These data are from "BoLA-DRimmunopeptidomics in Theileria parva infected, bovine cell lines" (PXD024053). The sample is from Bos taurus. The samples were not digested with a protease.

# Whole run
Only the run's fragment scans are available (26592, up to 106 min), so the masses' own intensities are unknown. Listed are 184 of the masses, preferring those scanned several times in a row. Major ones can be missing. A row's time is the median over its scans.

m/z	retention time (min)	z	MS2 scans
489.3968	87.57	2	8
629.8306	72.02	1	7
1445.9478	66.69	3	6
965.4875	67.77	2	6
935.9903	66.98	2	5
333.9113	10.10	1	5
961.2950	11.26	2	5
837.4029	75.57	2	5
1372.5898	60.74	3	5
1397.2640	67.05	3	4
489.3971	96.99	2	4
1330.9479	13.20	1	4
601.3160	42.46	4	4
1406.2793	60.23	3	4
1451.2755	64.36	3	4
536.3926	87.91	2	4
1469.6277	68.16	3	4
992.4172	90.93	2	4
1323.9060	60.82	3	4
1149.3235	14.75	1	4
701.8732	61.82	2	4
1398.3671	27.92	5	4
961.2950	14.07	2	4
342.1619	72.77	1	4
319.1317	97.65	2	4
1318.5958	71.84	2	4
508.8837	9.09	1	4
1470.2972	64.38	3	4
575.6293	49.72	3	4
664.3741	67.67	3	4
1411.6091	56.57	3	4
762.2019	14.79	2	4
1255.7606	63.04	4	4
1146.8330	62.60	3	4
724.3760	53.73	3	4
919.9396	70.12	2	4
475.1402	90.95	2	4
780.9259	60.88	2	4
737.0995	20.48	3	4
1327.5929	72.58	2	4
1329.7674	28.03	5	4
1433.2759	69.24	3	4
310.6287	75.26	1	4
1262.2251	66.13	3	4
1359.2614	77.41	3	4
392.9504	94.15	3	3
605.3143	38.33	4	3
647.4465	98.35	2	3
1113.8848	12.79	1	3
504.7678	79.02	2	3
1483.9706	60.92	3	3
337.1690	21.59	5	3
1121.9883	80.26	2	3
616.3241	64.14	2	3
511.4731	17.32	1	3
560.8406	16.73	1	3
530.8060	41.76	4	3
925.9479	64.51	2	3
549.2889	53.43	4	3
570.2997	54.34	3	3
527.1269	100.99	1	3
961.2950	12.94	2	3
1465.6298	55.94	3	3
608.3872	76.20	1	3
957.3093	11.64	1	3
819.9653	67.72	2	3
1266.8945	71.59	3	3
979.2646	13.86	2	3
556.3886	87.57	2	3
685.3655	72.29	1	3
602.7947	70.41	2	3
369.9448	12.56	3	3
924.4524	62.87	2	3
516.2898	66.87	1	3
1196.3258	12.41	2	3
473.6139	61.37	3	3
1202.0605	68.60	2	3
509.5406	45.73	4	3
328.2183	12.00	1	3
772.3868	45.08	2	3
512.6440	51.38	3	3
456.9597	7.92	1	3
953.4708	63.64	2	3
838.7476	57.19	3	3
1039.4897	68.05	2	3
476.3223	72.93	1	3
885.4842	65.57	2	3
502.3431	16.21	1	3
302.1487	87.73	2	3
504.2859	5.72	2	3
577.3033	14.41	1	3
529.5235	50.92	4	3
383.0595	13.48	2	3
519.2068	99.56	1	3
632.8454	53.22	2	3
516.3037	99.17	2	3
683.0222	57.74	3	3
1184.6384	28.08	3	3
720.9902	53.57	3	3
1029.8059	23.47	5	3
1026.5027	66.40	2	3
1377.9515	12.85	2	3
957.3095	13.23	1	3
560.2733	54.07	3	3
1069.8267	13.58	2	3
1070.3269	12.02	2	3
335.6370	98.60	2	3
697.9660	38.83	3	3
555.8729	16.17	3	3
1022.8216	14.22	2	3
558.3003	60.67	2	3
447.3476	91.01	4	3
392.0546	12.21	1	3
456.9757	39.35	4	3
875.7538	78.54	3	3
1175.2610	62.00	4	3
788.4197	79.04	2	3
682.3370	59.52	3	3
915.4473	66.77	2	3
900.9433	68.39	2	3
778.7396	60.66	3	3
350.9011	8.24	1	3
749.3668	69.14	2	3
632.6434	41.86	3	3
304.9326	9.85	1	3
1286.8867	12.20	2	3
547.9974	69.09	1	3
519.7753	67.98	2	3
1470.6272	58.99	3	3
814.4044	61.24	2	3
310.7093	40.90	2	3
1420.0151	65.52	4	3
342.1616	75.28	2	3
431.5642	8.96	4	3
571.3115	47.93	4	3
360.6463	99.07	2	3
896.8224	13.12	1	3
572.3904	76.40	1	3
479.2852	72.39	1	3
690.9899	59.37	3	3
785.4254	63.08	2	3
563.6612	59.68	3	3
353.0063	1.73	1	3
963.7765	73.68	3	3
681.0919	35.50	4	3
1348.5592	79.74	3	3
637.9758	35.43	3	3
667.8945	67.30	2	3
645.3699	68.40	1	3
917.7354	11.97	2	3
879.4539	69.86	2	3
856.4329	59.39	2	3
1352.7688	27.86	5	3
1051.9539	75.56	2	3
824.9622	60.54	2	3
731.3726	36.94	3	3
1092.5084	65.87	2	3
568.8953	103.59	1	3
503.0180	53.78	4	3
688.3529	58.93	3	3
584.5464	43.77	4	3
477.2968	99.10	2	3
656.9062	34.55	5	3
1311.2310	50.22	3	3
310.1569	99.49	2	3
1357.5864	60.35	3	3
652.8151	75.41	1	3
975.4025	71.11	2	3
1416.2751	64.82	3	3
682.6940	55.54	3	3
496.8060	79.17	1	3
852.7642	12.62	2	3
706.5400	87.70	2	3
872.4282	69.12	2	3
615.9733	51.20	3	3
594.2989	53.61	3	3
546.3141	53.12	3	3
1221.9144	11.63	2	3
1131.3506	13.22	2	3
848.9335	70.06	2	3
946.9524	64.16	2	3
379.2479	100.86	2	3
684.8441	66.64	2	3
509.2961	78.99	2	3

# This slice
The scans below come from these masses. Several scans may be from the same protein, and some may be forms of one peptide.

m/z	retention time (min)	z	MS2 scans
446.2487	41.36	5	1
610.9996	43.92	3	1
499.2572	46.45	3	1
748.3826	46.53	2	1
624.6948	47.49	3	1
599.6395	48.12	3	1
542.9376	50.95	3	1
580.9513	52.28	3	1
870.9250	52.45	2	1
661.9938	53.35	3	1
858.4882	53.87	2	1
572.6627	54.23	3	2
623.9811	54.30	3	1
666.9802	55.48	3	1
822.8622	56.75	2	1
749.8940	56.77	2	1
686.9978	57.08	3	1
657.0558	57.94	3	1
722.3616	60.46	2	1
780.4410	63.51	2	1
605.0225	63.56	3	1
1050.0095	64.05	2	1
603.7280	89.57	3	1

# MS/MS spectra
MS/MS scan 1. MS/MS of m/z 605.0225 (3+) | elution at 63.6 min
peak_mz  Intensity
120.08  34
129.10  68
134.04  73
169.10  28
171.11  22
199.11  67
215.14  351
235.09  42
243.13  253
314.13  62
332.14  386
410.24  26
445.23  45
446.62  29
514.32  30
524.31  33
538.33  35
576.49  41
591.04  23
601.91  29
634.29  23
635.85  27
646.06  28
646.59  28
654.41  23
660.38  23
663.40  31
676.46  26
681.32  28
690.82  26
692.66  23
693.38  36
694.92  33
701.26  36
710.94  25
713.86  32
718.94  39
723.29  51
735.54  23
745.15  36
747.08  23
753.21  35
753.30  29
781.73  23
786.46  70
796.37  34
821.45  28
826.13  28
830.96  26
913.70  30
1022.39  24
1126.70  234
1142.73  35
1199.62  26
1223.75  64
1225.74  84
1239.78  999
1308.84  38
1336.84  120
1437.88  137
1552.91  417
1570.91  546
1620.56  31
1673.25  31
Fragment assignments:
- 169.10: b2 +PA
- 410.24: b4 +IQ
- 538.33: b5 +K
- 514.32: b9²⁺
- 1126.70: b10 +V
- 1239.78: b11 +I
- 1336.84: b12 +P
- 1437.88: b13 +T
- 1552.91: b14 +D
- 243.13: y2-H2O
- 1308.84: a12
- 171.11: int(PT-CO)
- 199.11: int(PT)
- 314.13: int(PTD)
- 120.08: imm F
Rank 1: PAIQKFTKIVIPTDLE
Conf.: secure, 99%
Source protein: Syntaxin-17 (STX17, Q5E9Y2)

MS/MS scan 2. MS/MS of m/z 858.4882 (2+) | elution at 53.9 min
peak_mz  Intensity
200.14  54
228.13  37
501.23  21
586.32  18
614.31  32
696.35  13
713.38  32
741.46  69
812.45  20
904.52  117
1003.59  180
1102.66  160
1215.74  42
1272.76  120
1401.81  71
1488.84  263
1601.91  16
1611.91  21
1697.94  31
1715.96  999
Fragment assignments:
- 741.46: y6
- 904.52: y7 +Y
- 1003.59: y8 +V
- 1102.66: y9 +V
- 1215.74: y10 +L
- 1272.76: y11 +G
- 1401.81: y12 +E
- 1488.84: y13 +S
- 1601.91: y14 +I
- 228.13: b2 +NI
- 501.23: b5 +SEG
- 614.31: b6 +L
- 713.38: b7 +V
- 812.45: b8 +V
- 696.35: b7-NH3
- 200.14: a2
- 586.32: a6
- 1715.96: parent
Rank 1: NISEGLVVYPKVIER
Conf.: secure, 99%
Source protein: Adenylosuccinate lyase (ADSL, A3KN12)

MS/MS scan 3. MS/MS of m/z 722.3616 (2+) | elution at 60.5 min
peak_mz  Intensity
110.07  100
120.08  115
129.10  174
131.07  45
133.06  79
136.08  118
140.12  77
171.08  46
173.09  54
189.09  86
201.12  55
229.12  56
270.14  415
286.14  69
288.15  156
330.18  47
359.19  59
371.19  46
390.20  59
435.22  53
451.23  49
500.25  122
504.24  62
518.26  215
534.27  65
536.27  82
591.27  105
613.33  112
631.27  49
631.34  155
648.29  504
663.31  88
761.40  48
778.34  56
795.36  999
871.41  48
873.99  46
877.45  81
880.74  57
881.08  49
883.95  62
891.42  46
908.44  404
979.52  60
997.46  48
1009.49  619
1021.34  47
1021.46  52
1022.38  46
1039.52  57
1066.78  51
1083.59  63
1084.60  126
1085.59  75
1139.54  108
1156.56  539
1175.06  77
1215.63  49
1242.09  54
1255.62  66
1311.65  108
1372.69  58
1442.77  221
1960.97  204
Fragment assignments:
- 133.06: y1 +N
- 390.20: y3 +KE
- 504.24: y4 +N
- 591.27: y5 +S
- 648.29: y6 +G
- 795.36: y7 +F
- 908.44: y8 +I
- 1009.49: y9 +T
- 1156.56: y10 +F
- 1255.62: y11 +V
- 189.09: b2 +ST
- 288.15: b3 +V
- 435.22: b4 +F
- 536.27: b5 +T
- 1311.65: b12
- 631.27: y6-NH3
- 778.34: y7-NH3
- 891.42: y8-NH3
- 1139.54: y10-NH3
- 171.08: b2-H2O
- 270.14: b3-H2O
- 518.26: b5-H2O
- 631.34: b6-H2O
- 201.12: int(TV)
- 330.18: int(SNK)
- 120.08: imm F
Rank 1: STVFTIFGSNKEN
Conf.: secure, 99%
Source protein: Sortilin-related receptor (SORL1, A0AAA9TD06)

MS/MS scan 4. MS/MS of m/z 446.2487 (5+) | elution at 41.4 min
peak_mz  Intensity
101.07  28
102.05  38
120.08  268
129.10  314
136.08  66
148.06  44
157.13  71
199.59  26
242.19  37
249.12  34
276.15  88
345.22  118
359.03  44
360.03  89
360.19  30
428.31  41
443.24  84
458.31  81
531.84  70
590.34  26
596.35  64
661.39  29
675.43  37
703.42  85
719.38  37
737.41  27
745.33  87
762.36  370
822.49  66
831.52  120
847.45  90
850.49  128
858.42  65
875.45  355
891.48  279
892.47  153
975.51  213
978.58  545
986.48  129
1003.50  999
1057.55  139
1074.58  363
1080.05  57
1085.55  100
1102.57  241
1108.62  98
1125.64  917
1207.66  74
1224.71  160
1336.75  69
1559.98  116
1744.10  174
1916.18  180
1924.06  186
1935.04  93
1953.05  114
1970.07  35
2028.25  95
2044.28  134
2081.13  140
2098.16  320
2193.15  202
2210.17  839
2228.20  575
Fragment assignments:
- 148.06: y1 +E
- 276.15: y2 +K
- 978.58: y8
- 1125.64: y9 +F
- 1224.71: y10 +V
- 762.36: b6
- 875.45: b7 +I
- 1003.50: b8 +Q
- 1102.57: b9 +V
- 745.33: b6-NH3
- 858.42: b7-NH3
- 986.48: b8-NH3
- 1085.55: b9-NH3
- 1935.04: b16-NH3
- 847.45: a7
- 975.51: a8
- 1074.58: a9
- 242.19: int(LK)
- 249.12: int(FT)
- 101.07: imm Q
- 102.05: imm E
- 120.08: imm F
- 136.08: imm Y
Rank 1: DRGNYRIQVFTRKGFLKE
Conf.: probable, 90%
Source protein: E3 ubiquitin-protein ligase TRIM32 (TRIM32, F6RLZ6)

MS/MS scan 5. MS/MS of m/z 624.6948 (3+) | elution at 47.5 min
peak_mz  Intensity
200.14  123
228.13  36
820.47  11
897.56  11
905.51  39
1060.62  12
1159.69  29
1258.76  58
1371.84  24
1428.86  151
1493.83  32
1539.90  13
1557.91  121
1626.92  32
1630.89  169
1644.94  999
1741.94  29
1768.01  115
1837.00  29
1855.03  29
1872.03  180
Against scan 2, the neutral mass is about 156.10 Da heavier. The peaks in common include that scan's b2. Moved by the same mass: that scan's y6 to 897.56 (y7 here), y7 to 1060.62 (y8 here), y8 to 1159.69 (y9 here), y9 to 1258.76 (y10 here), y10 to 1371.84 (y11 here).
Fragment assignments:
- 897.56: y7
- 1060.62: y8 +Y
- 1159.69: y9 +V
- 1258.76: y10 +V
- 1371.84: y11 +L
- 1428.86: y12 +G
- 1557.91: y13 +E
- 1644.94: y14 +S
- 228.13: b2 +NI
- 1539.90: y13-H2O
- 1626.92: y14-H2O
- 200.14: a2
Rank 1: NISEGLVVYPKVIERR
Conf.: secure, 99%
Source protein: Adenylosuccinate lyase (ADSL, A3KN12)
Likely co-fragmented peptide: LQHGTILGFPKAKIYEG [z=3] - b8 820.47, y8 905.51, y14 1493.83, y15 1630.89

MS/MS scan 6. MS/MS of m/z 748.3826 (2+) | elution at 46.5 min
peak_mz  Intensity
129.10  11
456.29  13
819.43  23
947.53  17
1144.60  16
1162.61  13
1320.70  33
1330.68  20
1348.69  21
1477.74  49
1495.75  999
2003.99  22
Fragment assignments:
- 456.29: b4
- 819.43: b7 +TFD
- 947.53: b8 +K
- 1162.61: b11 +GGT
- 1348.69: b12 +W
- 1144.60: b11-H2O
- 1330.68: b12-H2O
- 1320.70: a12
- 1495.75: parent
Rank 1: RSVITFDKGGTWE
Conf.: probable, 90%
Source protein: Sortilin-related receptor (SORL1, A0AAA9TD06)

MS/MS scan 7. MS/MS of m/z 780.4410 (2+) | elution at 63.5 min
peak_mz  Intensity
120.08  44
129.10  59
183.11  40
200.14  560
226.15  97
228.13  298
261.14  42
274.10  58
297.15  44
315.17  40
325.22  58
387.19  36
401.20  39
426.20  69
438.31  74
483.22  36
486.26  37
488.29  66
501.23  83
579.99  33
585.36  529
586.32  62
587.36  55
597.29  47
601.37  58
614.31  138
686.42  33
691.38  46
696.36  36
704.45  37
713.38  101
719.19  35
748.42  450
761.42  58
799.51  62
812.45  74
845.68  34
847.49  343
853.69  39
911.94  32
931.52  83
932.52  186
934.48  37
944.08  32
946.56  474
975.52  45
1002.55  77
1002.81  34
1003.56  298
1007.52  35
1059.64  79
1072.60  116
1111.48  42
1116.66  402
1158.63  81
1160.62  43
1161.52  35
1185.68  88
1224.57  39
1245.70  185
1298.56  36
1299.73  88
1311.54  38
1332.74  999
Compared with scan 2, the neutral mass is about 156.09 Da lighter. Recurring here: that scan's b2, b5, b6, b7 and b8. Moved by the same mass: scan 2's y6 to 585.36 (y5 here), y7 to 748.42 (y6 here), y8 to 847.49 (y7 here), y9 to 946.56 (y8 here), y10 to 1059.64 (y9 here).
Fragment assignments:
- 261.14: y2 +IE
- 585.36: y5 +PKV
- 748.42: y6 +Y
- 847.49: y7 +V
- 946.56: y8 +V
- 1059.64: y9 +L
- 1116.66: y10 +G
- 1245.70: y11 +E
- 1332.74: y12 +S
- 228.13: b2 +NI
- 315.17: b3 +S
- 501.23: b5 +EG
- 614.31: b6 +L
- 713.38: b7 +V
- 812.45: b8 +V
- 1299.73: b12
- 297.15: b3-H2O
- 426.20: b4-H2O
- 483.22: b5-H2O
- 597.29: b6-NH3
- 696.36: b7-NH3
- 200.14: a2
- 586.32: a6
- 226.15: int(PK)
- 274.10: int(SEG)
- 325.22: int(PKV)
- 387.19: int(ISEG)
- 438.31: int(PKVI)
- 488.29: int(VYPK)
Rank 1: NISEGLVVYPKVIE
Conf.: secure, 99%
Source protein: Adenylosuccinate lyase (ADSL, A3KN12)

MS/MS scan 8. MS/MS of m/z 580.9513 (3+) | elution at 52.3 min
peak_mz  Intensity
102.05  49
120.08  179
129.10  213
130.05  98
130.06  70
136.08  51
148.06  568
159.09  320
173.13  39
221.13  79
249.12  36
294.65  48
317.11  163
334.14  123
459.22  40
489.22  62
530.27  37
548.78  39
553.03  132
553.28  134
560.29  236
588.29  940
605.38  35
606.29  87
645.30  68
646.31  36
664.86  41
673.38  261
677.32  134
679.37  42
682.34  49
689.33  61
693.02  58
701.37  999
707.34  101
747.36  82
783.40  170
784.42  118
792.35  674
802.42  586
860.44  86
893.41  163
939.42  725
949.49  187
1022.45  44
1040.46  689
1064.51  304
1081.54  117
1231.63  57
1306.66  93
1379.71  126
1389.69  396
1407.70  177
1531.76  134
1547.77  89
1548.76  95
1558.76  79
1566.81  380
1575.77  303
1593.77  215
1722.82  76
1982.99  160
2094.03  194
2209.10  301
Compared with scan 6, this peptide measures about 245.08 Da heavier. Shifted by that mass: scan 6's b4 to 701.37 (b6 here), b7 to 1064.51 (b9 here), b11 to 1407.70 (b13 here), b12 to 1593.77 (b14 here).
Fragment assignments:
- 148.06: y1 +E
- 334.14: y2 +W
- 677.32: y6
- 792.35: y7 +D
- 939.42: y8 +F
- 1040.46: y9 +T
- 489.22: b4
- 588.29: b5 +V
- 294.65: b5²⁺
- 701.37: b6 +I
- 802.42: b7 +T
- 949.49: b8 +F
- 1064.51: b9 +D
- 1306.66: b12 +KGG
- 1407.70: b13 +T
- 1593.77: b14 +W
- 130.05: y1-H2O
- 1022.45: y9-H2O
- 784.42: b7-H2O
- 1231.63: b11-H2O
- 1389.69: b13-H2O
- 1575.77: b14-H2O
- 560.29: a5
- 673.38: a6
- 1379.71: a13
- 221.13: int(TF-CO)
- 249.12: int(TF)
- 102.05: imm E
- 120.08: imm F
- 159.09: imm W
Rank 1: NMRSVITFDKGGTWE
Conf.: secure, 99%
Source protein: Sortilin-related receptor (SORL1, A0AAA9TD06)

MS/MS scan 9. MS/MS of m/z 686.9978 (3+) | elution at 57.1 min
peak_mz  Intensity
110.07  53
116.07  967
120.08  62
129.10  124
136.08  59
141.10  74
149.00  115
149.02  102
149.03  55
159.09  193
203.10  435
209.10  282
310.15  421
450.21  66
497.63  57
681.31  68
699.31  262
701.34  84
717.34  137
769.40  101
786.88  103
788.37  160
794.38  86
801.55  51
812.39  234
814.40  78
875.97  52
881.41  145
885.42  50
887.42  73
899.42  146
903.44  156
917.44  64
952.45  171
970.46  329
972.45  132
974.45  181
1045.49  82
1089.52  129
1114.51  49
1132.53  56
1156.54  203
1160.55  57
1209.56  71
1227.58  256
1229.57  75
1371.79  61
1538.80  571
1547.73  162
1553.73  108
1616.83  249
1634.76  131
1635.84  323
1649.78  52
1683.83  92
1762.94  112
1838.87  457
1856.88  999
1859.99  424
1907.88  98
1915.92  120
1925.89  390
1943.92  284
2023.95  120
Fragment assignments:
- 116.07: y1 +P
- 203.10: y2 +S
- 903.44: y9
- 1089.52: y10 +W
- 1160.55: y11 +A
- 209.10: b2 +AH
- 310.15: b3 +T
- 699.31: b6 +PYE
- 812.39: b7 +I
- 899.42: b8 +S
- 450.21: b8²⁺
- 970.46: b9 +A
- 1156.54: b10 +W
- 1227.58: b11 +A
- 1856.88: b17
- 1943.92: b18 +S
- 972.45: b18²⁺
- 1229.57: y12-H2O
- 1634.76: y15-H2O
- 794.38: b7-H2O
- 881.41: b8-H2O
- 952.45: b9-H2O
- 1209.56: b11-H2O
- 1553.73: b14-H2O
- 1838.87: b17-H2O
- 1925.89: b18-H2O
- 1915.92: a18
- 110.07: imm H
- 136.08: imm Y
- 159.09: imm W
Rank 1: AHTPYEISAWAKTDLGDSP
Conf.: secure, 99%
Source protein: Sortilin-related receptor (SORL1, A0AAA9TD06)

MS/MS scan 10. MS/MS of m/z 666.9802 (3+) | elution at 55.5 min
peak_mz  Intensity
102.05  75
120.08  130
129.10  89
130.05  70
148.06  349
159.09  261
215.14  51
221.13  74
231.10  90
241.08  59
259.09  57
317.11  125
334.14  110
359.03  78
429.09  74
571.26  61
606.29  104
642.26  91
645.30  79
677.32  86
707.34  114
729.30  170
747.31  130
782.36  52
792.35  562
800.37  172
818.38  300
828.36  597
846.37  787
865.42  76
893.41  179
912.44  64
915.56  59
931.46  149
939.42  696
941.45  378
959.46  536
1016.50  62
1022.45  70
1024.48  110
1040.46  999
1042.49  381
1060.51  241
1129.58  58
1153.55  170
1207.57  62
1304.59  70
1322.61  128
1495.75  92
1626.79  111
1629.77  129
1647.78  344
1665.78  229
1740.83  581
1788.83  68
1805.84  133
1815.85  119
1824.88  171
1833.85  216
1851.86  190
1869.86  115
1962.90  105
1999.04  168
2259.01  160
Relative to scan 8, the neutral mass is about 258.09 Da heavier. Shared peaks include that scan's y1, y2, y6, y7, y8 and y9. Shifted by that mass: scan 8's b4 to 747.31 (b6 here), b5 to 846.37 (b7 here), b6 to 959.46 (b8 here), b7 to 1060.51 (b9 here), b8 to 1207.57 (b10 here).
Fragment assignments:
- 148.06: y1 +E
- 334.14: y2 +W
- 677.32: y6
- 792.35: y7 +D
- 939.42: y8 +F
- 1040.46: y9 +T
- 1153.55: y10 +I
- 1495.75: y13 +RSV
- 1626.79: y14 +M
- 1740.83: y15 +N
- 1869.86: y16 +E
- 259.09: b2 +EE
- 747.31: b6
- 846.37: b7 +V
- 959.46: b8 +I
- 1060.51: b9 +T
- 1207.57: b10 +F
- 1322.61: b11 +D
- 1665.78: b15
- 1851.86: b16 +W
- 130.05: y1-H2O
- 1022.45: y9-H2O
- 241.08: b2-H2O
- 642.26: b5-H2O
- 729.30: b6-H2O
- 828.36: b7-H2O
- 941.45: b8-H2O
- 1042.49: b9-H2O
- 1304.59: b11-H2O
- 1647.78: b15-H2O
- 1833.85: b16-H2O
- 102.05: a1
- 231.10: a2
- 818.38: a7
- 931.46: a8
- 215.14: int(IT)
- 120.08: imm F
- 159.09: imm W
Rank 1: EENMRSVITFDKGGTWE
Conf.: secure, 99%
Source protein: Sortilin-related receptor (SORL1, A0AAA9TD06)

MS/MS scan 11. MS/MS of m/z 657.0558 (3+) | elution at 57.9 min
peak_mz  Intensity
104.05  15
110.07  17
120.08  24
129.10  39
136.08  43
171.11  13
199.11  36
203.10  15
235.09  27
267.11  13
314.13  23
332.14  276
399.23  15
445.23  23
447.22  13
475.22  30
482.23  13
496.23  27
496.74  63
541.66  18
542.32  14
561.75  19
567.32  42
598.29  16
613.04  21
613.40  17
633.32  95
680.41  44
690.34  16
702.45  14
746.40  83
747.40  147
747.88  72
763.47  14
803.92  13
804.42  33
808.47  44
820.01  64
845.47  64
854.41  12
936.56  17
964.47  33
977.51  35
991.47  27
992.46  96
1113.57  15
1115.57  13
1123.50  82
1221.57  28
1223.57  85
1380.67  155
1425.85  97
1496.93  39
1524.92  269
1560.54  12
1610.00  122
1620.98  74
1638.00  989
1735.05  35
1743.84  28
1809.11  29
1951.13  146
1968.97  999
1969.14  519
Fragment assignments:
- 235.09: y2 +TD
- 332.14: y3 +P
- 445.23: y4 +I
- 399.23: b3 +RLE
- 567.32: b5 +PA
- 680.41: b6 +I
- 808.47: b7 +Q
- 936.56: b8 +K
- 542.32: b9²⁺ +F
- 1425.85: b12 +TKI
- 1524.92: b13 +V
- 1638.00: b14 +I
- 1735.05: b15 +P
- 314.13: y3-H2O
- 1620.98: b14-NH3
- 1496.93: a13
- 1969.14: parent
- 120.08: imm F
Rank 1: RLEPAIQKFTKIVIPTD
Conf.: secure, 99%
Source protein: Syntaxin-17 (STX17, Q5E9Y2)

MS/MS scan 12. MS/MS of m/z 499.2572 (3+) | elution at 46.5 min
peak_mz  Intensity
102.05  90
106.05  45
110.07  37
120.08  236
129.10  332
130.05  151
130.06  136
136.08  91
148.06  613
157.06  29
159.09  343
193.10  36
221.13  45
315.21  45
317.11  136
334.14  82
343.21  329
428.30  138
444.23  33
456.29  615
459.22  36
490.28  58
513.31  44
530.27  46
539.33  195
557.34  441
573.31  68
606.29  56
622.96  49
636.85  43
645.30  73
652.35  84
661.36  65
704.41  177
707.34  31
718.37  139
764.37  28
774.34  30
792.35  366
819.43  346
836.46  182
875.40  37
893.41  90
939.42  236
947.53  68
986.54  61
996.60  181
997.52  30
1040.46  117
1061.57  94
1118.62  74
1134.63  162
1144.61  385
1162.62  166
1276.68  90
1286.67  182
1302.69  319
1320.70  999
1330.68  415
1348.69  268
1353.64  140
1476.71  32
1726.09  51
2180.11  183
The same neutral mass as scan 6, at another charge and at about the same time. Shared peaks include that scan's b4, b7, b8, b11 and b12.
Fragment assignments:
- 148.06: y1 +E
- 334.14: y2 +W
- 792.35: y7
- 939.42: y8 +F
- 1040.46: y9 +T
- 343.21: b3 +RSV
- 456.29: b4 +I
- 557.34: b5 +T
- 704.41: b6 +F
- 819.43: b7 +D
- 947.53: b8 +K
- 1061.57: b10 +GG
- 1162.62: b11 +T
- 1348.69: b12 +W
- 130.05: y1-H2O
- 774.34: y7-H2O
- 539.33: b5-H2O
- 986.54: b9-H2O
- 1144.61: b11-H2O
- 1330.68: b12-H2O
- 315.21: a3
- 428.30: a4
- 1134.63: a11
- 1320.70: a12
- 102.05: imm E
- 120.08: imm F
- 159.09: imm W
Rank 1: RSVITFDKGGTWE
Conf.: secure, 99%
Source protein: Sortilin-related receptor (SORL1, A0AAA9TD06)

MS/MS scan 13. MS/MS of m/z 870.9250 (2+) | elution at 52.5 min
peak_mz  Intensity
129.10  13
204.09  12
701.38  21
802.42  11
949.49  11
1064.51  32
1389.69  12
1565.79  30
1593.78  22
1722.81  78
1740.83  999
Same neutral mass as scan 8, in a different charge state and at about the same time. Recurring here: scan 8's b6, b7, b8, b9 and b14.
Fragment assignments:
- 701.38: b6
- 802.42: b7 +T
- 949.49: b8 +F
- 1064.51: b9 +D
- 1593.78: b14
- 1389.69: b13-H2O
- 1565.79: a14
- 1740.83: parent
Rank 1: NMRSVITFDKGGTWE
Conf.: probable, 90%
Source protein: Sortilin-related receptor (SORL1, A0AAA9TD06)

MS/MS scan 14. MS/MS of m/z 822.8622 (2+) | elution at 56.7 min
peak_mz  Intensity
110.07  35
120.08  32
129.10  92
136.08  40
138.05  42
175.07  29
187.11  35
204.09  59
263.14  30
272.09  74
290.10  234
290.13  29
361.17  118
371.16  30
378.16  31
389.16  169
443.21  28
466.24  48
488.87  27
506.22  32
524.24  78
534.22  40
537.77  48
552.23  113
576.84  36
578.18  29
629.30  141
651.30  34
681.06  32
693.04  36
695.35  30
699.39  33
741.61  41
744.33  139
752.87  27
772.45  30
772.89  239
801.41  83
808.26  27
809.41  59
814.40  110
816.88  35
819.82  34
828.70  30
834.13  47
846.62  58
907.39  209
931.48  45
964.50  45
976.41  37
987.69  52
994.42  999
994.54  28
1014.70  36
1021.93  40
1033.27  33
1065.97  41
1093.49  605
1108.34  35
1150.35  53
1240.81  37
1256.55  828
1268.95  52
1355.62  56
Fragment assignments:
- 466.24: y4
- 629.30: y5 +Y
- 744.33: y6 +D
- 907.39: y7 +Y
- 994.42: y8 +S
- 1093.49: y9 +V
- 1256.55: y10 +Y
- 1355.62: y11 +V
- 175.07: b2 +SS
- 290.10: b3 +D
- 389.16: b4 +V
- 552.23: b5 +Y
- 651.30: b6 +V
- 976.41: y8-H2O
- 272.09: b3-H2O
- 371.16: b4-H2O
- 534.22: b5-H2O
- 361.17: a4
- 524.24: a5
- 187.11: int(VS)
- 263.14: int(VY)
- 378.16: int(DVY)
- 120.08: imm F
- 136.08: imm Y
Rank 1: SSDVYVSYDYGRSF
Conf.: secure, 99%
Source protein: Sortilin-related receptor (SORL1, A0AAA9TD06)

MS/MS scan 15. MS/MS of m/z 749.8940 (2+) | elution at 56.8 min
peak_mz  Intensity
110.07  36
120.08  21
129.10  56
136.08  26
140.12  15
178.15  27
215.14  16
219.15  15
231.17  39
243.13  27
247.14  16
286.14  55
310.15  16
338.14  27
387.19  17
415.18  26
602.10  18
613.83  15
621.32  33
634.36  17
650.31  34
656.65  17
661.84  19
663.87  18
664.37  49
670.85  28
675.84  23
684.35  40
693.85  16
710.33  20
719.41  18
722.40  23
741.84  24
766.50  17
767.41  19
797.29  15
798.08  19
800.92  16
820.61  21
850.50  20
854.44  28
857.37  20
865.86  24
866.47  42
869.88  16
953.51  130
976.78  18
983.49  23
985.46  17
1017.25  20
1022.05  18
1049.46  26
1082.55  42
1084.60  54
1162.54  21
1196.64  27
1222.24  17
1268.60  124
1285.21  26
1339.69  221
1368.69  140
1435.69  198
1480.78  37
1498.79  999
Fragment assignments:
- 231.17: y2 +IV
- 621.32: y11²⁺
- 767.41: b7
- 866.47: b8 +V
- 953.51: b9 +S
- 1268.60: b12 +GEE
- 120.08: imm F
- 136.08: imm Y
Rank 1: AVSYAKFVSGEEIV
Conf.: probable, 90%
Source protein: E3 ubiquitin-protein ligase COP1 (COP1, A2VE77)

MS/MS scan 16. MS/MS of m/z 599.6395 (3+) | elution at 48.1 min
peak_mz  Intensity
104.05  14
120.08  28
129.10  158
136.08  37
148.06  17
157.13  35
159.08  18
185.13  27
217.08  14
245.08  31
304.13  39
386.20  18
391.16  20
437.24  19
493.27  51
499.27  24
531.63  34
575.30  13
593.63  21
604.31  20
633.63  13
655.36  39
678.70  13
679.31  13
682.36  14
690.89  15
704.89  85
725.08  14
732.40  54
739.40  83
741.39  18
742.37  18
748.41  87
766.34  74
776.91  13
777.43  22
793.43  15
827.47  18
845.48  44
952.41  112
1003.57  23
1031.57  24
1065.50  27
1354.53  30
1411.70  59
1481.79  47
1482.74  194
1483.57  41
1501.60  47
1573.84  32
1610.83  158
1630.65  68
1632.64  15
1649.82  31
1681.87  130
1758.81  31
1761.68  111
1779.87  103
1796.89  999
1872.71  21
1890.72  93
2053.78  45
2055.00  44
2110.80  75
Fragment assignments:
- 148.06: y1 +E
- 679.31: y6
- 766.34: y7 +S
- 952.41: y8 +W
- 1065.50: y9 +I
- 1411.70: y12 +AFK
- 1482.74: y13 +A
- 1610.83: y14 +K
- 1681.87: y15 +A
- 386.20: b4
- 604.31: b6 +AF
- 732.40: b7 +K
- 845.48: b8 +I
- 1031.57: b9 +W
- 827.47: b8-H2O
- 159.08: a2
- 1003.57: a9
- 593.63: parent-H2O³⁺
- 1796.89: parent
- 104.05: imm M
- 120.08: imm F
Rank 1: DAKAAFKIWSQKSGME
Conf.: secure, 99%
Source protein: 4-trimethylaminobutyraldehyde dehydrogenase (ALDH9A1, Q2KJH9)

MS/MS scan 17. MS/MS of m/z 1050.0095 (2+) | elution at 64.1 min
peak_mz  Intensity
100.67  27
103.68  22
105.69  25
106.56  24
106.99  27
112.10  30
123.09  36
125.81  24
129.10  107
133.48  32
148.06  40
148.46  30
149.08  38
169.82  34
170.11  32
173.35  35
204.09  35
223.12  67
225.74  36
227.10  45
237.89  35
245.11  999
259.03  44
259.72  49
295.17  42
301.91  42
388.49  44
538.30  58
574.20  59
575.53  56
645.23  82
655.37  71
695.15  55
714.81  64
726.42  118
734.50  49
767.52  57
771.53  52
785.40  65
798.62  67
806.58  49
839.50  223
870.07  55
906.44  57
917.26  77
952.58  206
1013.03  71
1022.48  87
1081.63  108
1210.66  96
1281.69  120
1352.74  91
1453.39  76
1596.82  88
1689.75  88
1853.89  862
Fragment assignments:
- 148.06: y1 +E
- 245.11: y2 +P
- 655.37: b6
- 726.42: b7 +A
- 839.50: b8 +L
- 952.58: b9 +L
- 1081.63: b10 +E
- 1210.66: b11 +E
- 1281.69: b12 +A
- 1352.74: b13 +A
- 1596.82: b15 +DE
- 227.10: y2-H2O
- 538.30: b5-H2O
Rank 1: IKQADVALLEEAADEEEPE
Conf.: secure, 99%
Source protein: E3 ubiquitin-protein ligase TRIM32 (TRIM32, F6RLZ6)

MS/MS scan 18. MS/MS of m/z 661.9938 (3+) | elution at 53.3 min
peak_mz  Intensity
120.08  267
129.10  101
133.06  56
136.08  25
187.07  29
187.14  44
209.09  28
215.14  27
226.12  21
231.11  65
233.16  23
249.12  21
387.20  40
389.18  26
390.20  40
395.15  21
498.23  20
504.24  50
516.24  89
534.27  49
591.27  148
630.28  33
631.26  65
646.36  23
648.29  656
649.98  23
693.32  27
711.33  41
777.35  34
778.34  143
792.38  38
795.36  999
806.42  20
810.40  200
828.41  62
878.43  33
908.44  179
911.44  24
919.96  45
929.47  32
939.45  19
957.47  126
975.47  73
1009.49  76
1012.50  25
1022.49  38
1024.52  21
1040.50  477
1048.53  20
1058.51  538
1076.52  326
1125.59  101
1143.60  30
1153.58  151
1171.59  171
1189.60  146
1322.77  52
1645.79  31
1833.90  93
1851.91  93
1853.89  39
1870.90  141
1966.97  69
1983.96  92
Compared with scan 3, this peptide measures about 540.25 Da heavier. Shared peaks include scan 3's y1, y3, y4, y5, y6, y7, y8 and y9. Moved by the same mass: scan 3's b3 to 828.41 (b8 here), b4 to 975.47 (b9 here), b5 to 1076.52 (b10 here), b12 to 1851.91 (b17 here).
Fragment assignments:
- 133.06: y1 +N
- 390.20: y3 +KE
- 504.24: y4 +N
- 591.27: y5 +S
- 648.29: y6 +G
- 795.36: y7 +F
- 908.44: y8 +I
- 1009.49: y9 +T
- 828.41: b8
- 975.47: b9 +F
- 1076.52: b10 +T
- 1189.60: b11 +I
- 1851.91: b17
- 630.28: y6-H2O
- 631.26: y6-NH3
- 777.35: y7-H2O
- 778.34: y7-NH3
- 389.18: y7-H2O²⁺
- 209.09: b2-H2O
- 395.15: b4-H2O
- 711.33: b7-H2O
- 810.40: b8-H2O
- 957.47: b9-H2O
- 1058.51: b10-H2O
- 1171.59: b11-H2O
- 1833.90: b17-H2O
- 1048.53: a10
- 1983.96: parent
- 187.07: int(GE)
- 187.14: int(TI-CO)
- 215.14: int(TI)
- 231.11: int(FT-H2O)
- 249.12: int(FT)
- 387.20: int(GSNK)
- 120.08: imm F
Rank 1: EPGEKSTVFTIFGSNKEN
Conf.: secure, 99%
Source protein: Sortilin-related receptor (SORL1, A0AAA9TD06)

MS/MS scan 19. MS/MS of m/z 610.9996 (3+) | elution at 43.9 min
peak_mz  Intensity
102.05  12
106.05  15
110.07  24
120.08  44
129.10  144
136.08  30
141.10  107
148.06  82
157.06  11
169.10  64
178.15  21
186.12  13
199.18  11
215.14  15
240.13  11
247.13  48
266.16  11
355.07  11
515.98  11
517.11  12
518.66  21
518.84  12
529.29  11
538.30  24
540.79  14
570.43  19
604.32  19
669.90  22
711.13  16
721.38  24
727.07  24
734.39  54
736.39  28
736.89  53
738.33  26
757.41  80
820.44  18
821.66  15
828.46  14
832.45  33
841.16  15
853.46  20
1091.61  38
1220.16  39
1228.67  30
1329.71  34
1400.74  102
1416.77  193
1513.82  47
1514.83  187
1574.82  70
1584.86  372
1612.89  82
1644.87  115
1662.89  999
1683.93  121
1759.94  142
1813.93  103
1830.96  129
Fragment assignments:
- 148.06: y1 +E
- 247.13: y2 +V
- 1091.61: y9
- 1228.67: y10 +H
- 1329.71: y11 +T
- 1662.89: y14 +PVH
- 1759.94: y15 +P
- 169.10: b2 +AP
- 736.39: b13²⁺
- 1584.86: b14 +I
- 1683.93: b15 +V
- 1644.87: y14-H2O
- 141.10: a2
- 102.05: imm E
- 110.07: imm H
- 136.08: imm Y
Rank 1: APPVHTHGLIREYIVE
Conf.: secure, 99%
Source protein: Sortilin-related receptor (SORL1, A0AAA9TD06)

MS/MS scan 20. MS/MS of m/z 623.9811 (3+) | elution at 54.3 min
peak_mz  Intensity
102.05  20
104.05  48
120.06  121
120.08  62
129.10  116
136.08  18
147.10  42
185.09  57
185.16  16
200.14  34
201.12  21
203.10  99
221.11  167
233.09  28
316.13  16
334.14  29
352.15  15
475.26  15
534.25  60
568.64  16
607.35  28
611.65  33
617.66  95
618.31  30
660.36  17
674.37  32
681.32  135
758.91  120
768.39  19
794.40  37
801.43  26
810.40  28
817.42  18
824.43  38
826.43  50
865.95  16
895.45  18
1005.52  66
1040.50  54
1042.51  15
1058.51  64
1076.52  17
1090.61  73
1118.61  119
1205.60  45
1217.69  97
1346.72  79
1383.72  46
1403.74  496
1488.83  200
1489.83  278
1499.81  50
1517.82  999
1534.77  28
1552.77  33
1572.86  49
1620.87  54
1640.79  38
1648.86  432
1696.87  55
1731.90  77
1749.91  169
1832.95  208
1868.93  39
Against scan 18, this peptide measures about 114.04 Da lighter. Shared peaks include scan 18's b10. Moved by the same mass: that scan's y6 to 534.25 (y5 here), y7 to 681.32 (y6 here), y8 to 794.40 (y7 here), y9 to 895.45 (y8 here).
Fragment assignments:
- 534.25: y5
- 681.32: y6 +F
- 794.40: y7 +I
- 895.45: y8 +T
- 1042.51: y9 +F
- 1076.52: b10
- 810.40: b8-H2O
- 1058.51: b10-H2O
- 102.05: a1
- 120.08: imm F
Rank 1: EPGEKSTVFTIFGSNKE
Conf.: probable, 90%
Source protein: Sortilin-related receptor (SORL1, A0AAA9TD06)
Likely co-fragmented peptide: AKVIHDHFGIVEGLMTT [z=3] - y1 120.06, b2 200.14, y2 221.11, y3 352.15, b7 801.43, b9 1005.52, b10 1118.61, b12 1346.72, b13 1403.74

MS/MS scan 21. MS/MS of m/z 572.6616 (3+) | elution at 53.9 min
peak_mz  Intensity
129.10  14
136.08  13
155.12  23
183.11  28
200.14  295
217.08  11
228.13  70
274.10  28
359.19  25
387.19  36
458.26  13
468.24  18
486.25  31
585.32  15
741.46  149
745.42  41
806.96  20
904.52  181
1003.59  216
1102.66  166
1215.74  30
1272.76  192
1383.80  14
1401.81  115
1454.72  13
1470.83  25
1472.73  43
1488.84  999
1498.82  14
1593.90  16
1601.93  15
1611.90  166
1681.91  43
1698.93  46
Same neutral mass as scan 2, at another charge and at about the same time. Recurring here: scan 2's y7, y8, y9, y10, y11, y12, y13 and y14.
Fragment assignments:
- 741.46: y6
- 904.52: y7 +Y
- 1003.59: y8 +V
- 1102.66: y9 +V
- 1215.74: y10 +L
- 1272.76: y11 +G
- 1401.81: y12 +E
- 1488.84: y13 +S
- 1601.93: y14 +I
- 228.13: b2 +NI
- 1383.80: y12-H2O
- 1470.83: y13-H2O
- 200.14: a2
- 217.08: int(SE)
- 274.10: int(SEG)
- 387.19: int(ISEG)
- 136.08: imm Y
Rank 1: NISEGLVVYPKVIER
Conf.: secure, 99%
Source protein: Adenylosuccinate lyase (ADSL, A3KN12)

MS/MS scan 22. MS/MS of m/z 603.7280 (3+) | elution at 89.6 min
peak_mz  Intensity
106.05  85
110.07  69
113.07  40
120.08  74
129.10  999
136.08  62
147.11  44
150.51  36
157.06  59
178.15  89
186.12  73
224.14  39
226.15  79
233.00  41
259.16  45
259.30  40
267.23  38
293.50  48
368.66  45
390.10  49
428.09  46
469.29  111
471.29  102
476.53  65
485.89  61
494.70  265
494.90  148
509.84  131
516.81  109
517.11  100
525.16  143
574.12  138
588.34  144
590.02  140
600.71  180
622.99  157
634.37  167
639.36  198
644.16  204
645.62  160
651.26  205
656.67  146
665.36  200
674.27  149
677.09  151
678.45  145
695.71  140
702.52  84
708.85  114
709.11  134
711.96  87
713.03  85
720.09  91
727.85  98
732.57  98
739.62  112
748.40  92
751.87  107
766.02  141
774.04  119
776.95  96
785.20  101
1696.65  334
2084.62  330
Fragment assignments: -
Rank 1: no reliable match

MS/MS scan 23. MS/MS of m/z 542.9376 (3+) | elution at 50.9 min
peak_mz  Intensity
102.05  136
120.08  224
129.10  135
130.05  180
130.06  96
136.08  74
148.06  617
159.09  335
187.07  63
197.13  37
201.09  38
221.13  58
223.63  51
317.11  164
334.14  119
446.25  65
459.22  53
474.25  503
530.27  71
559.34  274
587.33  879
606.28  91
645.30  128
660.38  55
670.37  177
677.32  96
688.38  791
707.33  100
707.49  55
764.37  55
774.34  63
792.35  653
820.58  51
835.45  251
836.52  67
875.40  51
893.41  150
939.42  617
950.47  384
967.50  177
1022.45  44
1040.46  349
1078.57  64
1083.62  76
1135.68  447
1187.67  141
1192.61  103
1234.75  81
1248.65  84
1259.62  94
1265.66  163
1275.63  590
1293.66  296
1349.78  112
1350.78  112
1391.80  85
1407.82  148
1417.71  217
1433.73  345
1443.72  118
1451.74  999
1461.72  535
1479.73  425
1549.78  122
Against scan 8, this peptide measures about 114.04 Da lighter. Shared peaks include scan 8's y1, y2, y6, y7, y8 and y9. Shifted by that mass: that scan's b5 to 474.25 (b4 here), b6 to 587.33 (b5 here), b7 to 688.38 (b6 here), b8 to 835.45 (b7 here), b9 to 950.47 (b8 here).
Fragment assignments:
- 148.06: y1 +E
- 334.14: y2 +W
- 677.32: y6
- 792.35: y7 +D
- 939.42: y8 +F
- 1040.46: y9 +T
- 474.25: b4
- 587.33: b5 +I
- 688.38: b6 +T
- 835.45: b7 +F
- 950.47: b8 +D
- 1078.57: b9 +K
- 1192.61: b11 +GG
- 1293.66: b12 +T
- 1479.73: b13 +W
- 130.05: y1-H2O
- 774.34: y7-H2O
- 1022.45: y9-H2O
- 670.37: b6-H2O
- 1461.72: b13-H2O
- 446.25: a4
- 559.34: a5
- 660.38: a6
- 1265.66: a12
- 1451.74: a13
- 102.05: imm E
- 120.08: imm F
- 159.09: imm W
Rank 1: MRSVITFDKGGTWE
Conf.: secure, 99%
Source protein: Sortilin-related receptor (SORL1, A0AAA9TD06)
Likely co-fragmented peptide: RKPLVIIAEDVDGEA [z=3] - b6 707.49, b7 820.58, b10 1135.68, b11 1234.75, b12 1349.78

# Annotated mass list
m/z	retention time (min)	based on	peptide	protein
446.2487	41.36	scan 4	DRGNYRIQVFTRKGFLKE	TRIM32
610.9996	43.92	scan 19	APPVHTHGLIREYIVE	SORL1
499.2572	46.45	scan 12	RSVITFDKGGTWE	SORL1
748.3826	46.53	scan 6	RSVITFDKGGTWE	SORL1
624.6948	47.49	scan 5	NISEGLVVYPKVIERR	ADSL
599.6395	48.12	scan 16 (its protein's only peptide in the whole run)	DAKAAFKIWSQKSGME	ALDH9A1 (rests on one peptide)
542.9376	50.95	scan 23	MRSVITFDKGGTWE	SORL1
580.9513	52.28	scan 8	NMRSVITFDKGGTWE	SORL1
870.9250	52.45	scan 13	NMRSVITFDKGGTWE	SORL1
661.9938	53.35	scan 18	EPGEKSTVFTIFGSNKEN	SORL1
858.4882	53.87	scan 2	NISEGLVVYPKVIER	ADSL
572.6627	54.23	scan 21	NISEGLVVYPKVIER	ADSL
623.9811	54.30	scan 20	EPGEKSTVFTIFGSNKE	SORL1
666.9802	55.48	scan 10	EENMRSVITFDKGGTWE	SORL1
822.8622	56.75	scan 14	SSDVYVSYDYGRSF	SORL1
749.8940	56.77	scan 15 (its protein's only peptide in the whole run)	AVSYAKFVSGEEIV	COP1 (rests on one peptide)
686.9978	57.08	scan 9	AHTPYEISAWAKTDLGDSP	SORL1
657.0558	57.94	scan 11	RLEPAIQKFTKIVIPTD	STX17
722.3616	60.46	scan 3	STVFTIFGSNKEN	SORL1
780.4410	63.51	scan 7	NISEGLVVYPKVIE	ADSL
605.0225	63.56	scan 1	PAIQKFTKIVIPTDLE	STX17
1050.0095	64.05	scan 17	IKQADVALLEEAADEEEPE	TRIM32
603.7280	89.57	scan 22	unlabelled	-

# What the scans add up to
- Scans 1 and 11: 2 peptides of Syntaxin-17 (STX17, Q5E9Y2). These scans cover residues 12-30 of its 302 residues.
- Scans 2, 5, 7 and 21: 3 peptides of Adenylosuccinate lyase (ADSL, A3KN12). These scans cover residues 363-378 of its 490 residues.
- Scans 3, 6, 8, 9, 10, 12, 13, 14, 18, 19, 20 and 23: 10 peptides of Sortilin-related receptor (SORL1, A0AAA9TD06). These scans cover residues 129-142, 461-477, 615-632, 1700-1715 and 1838-1856 of its 2240 residues.
- Scans 4 and 17: 2 peptides of E3 ubiquitin-protein ligase TRIM32 (TRIM32, F6RLZ6). These scans cover residues 289-307 and 432-449 of its 696 residues.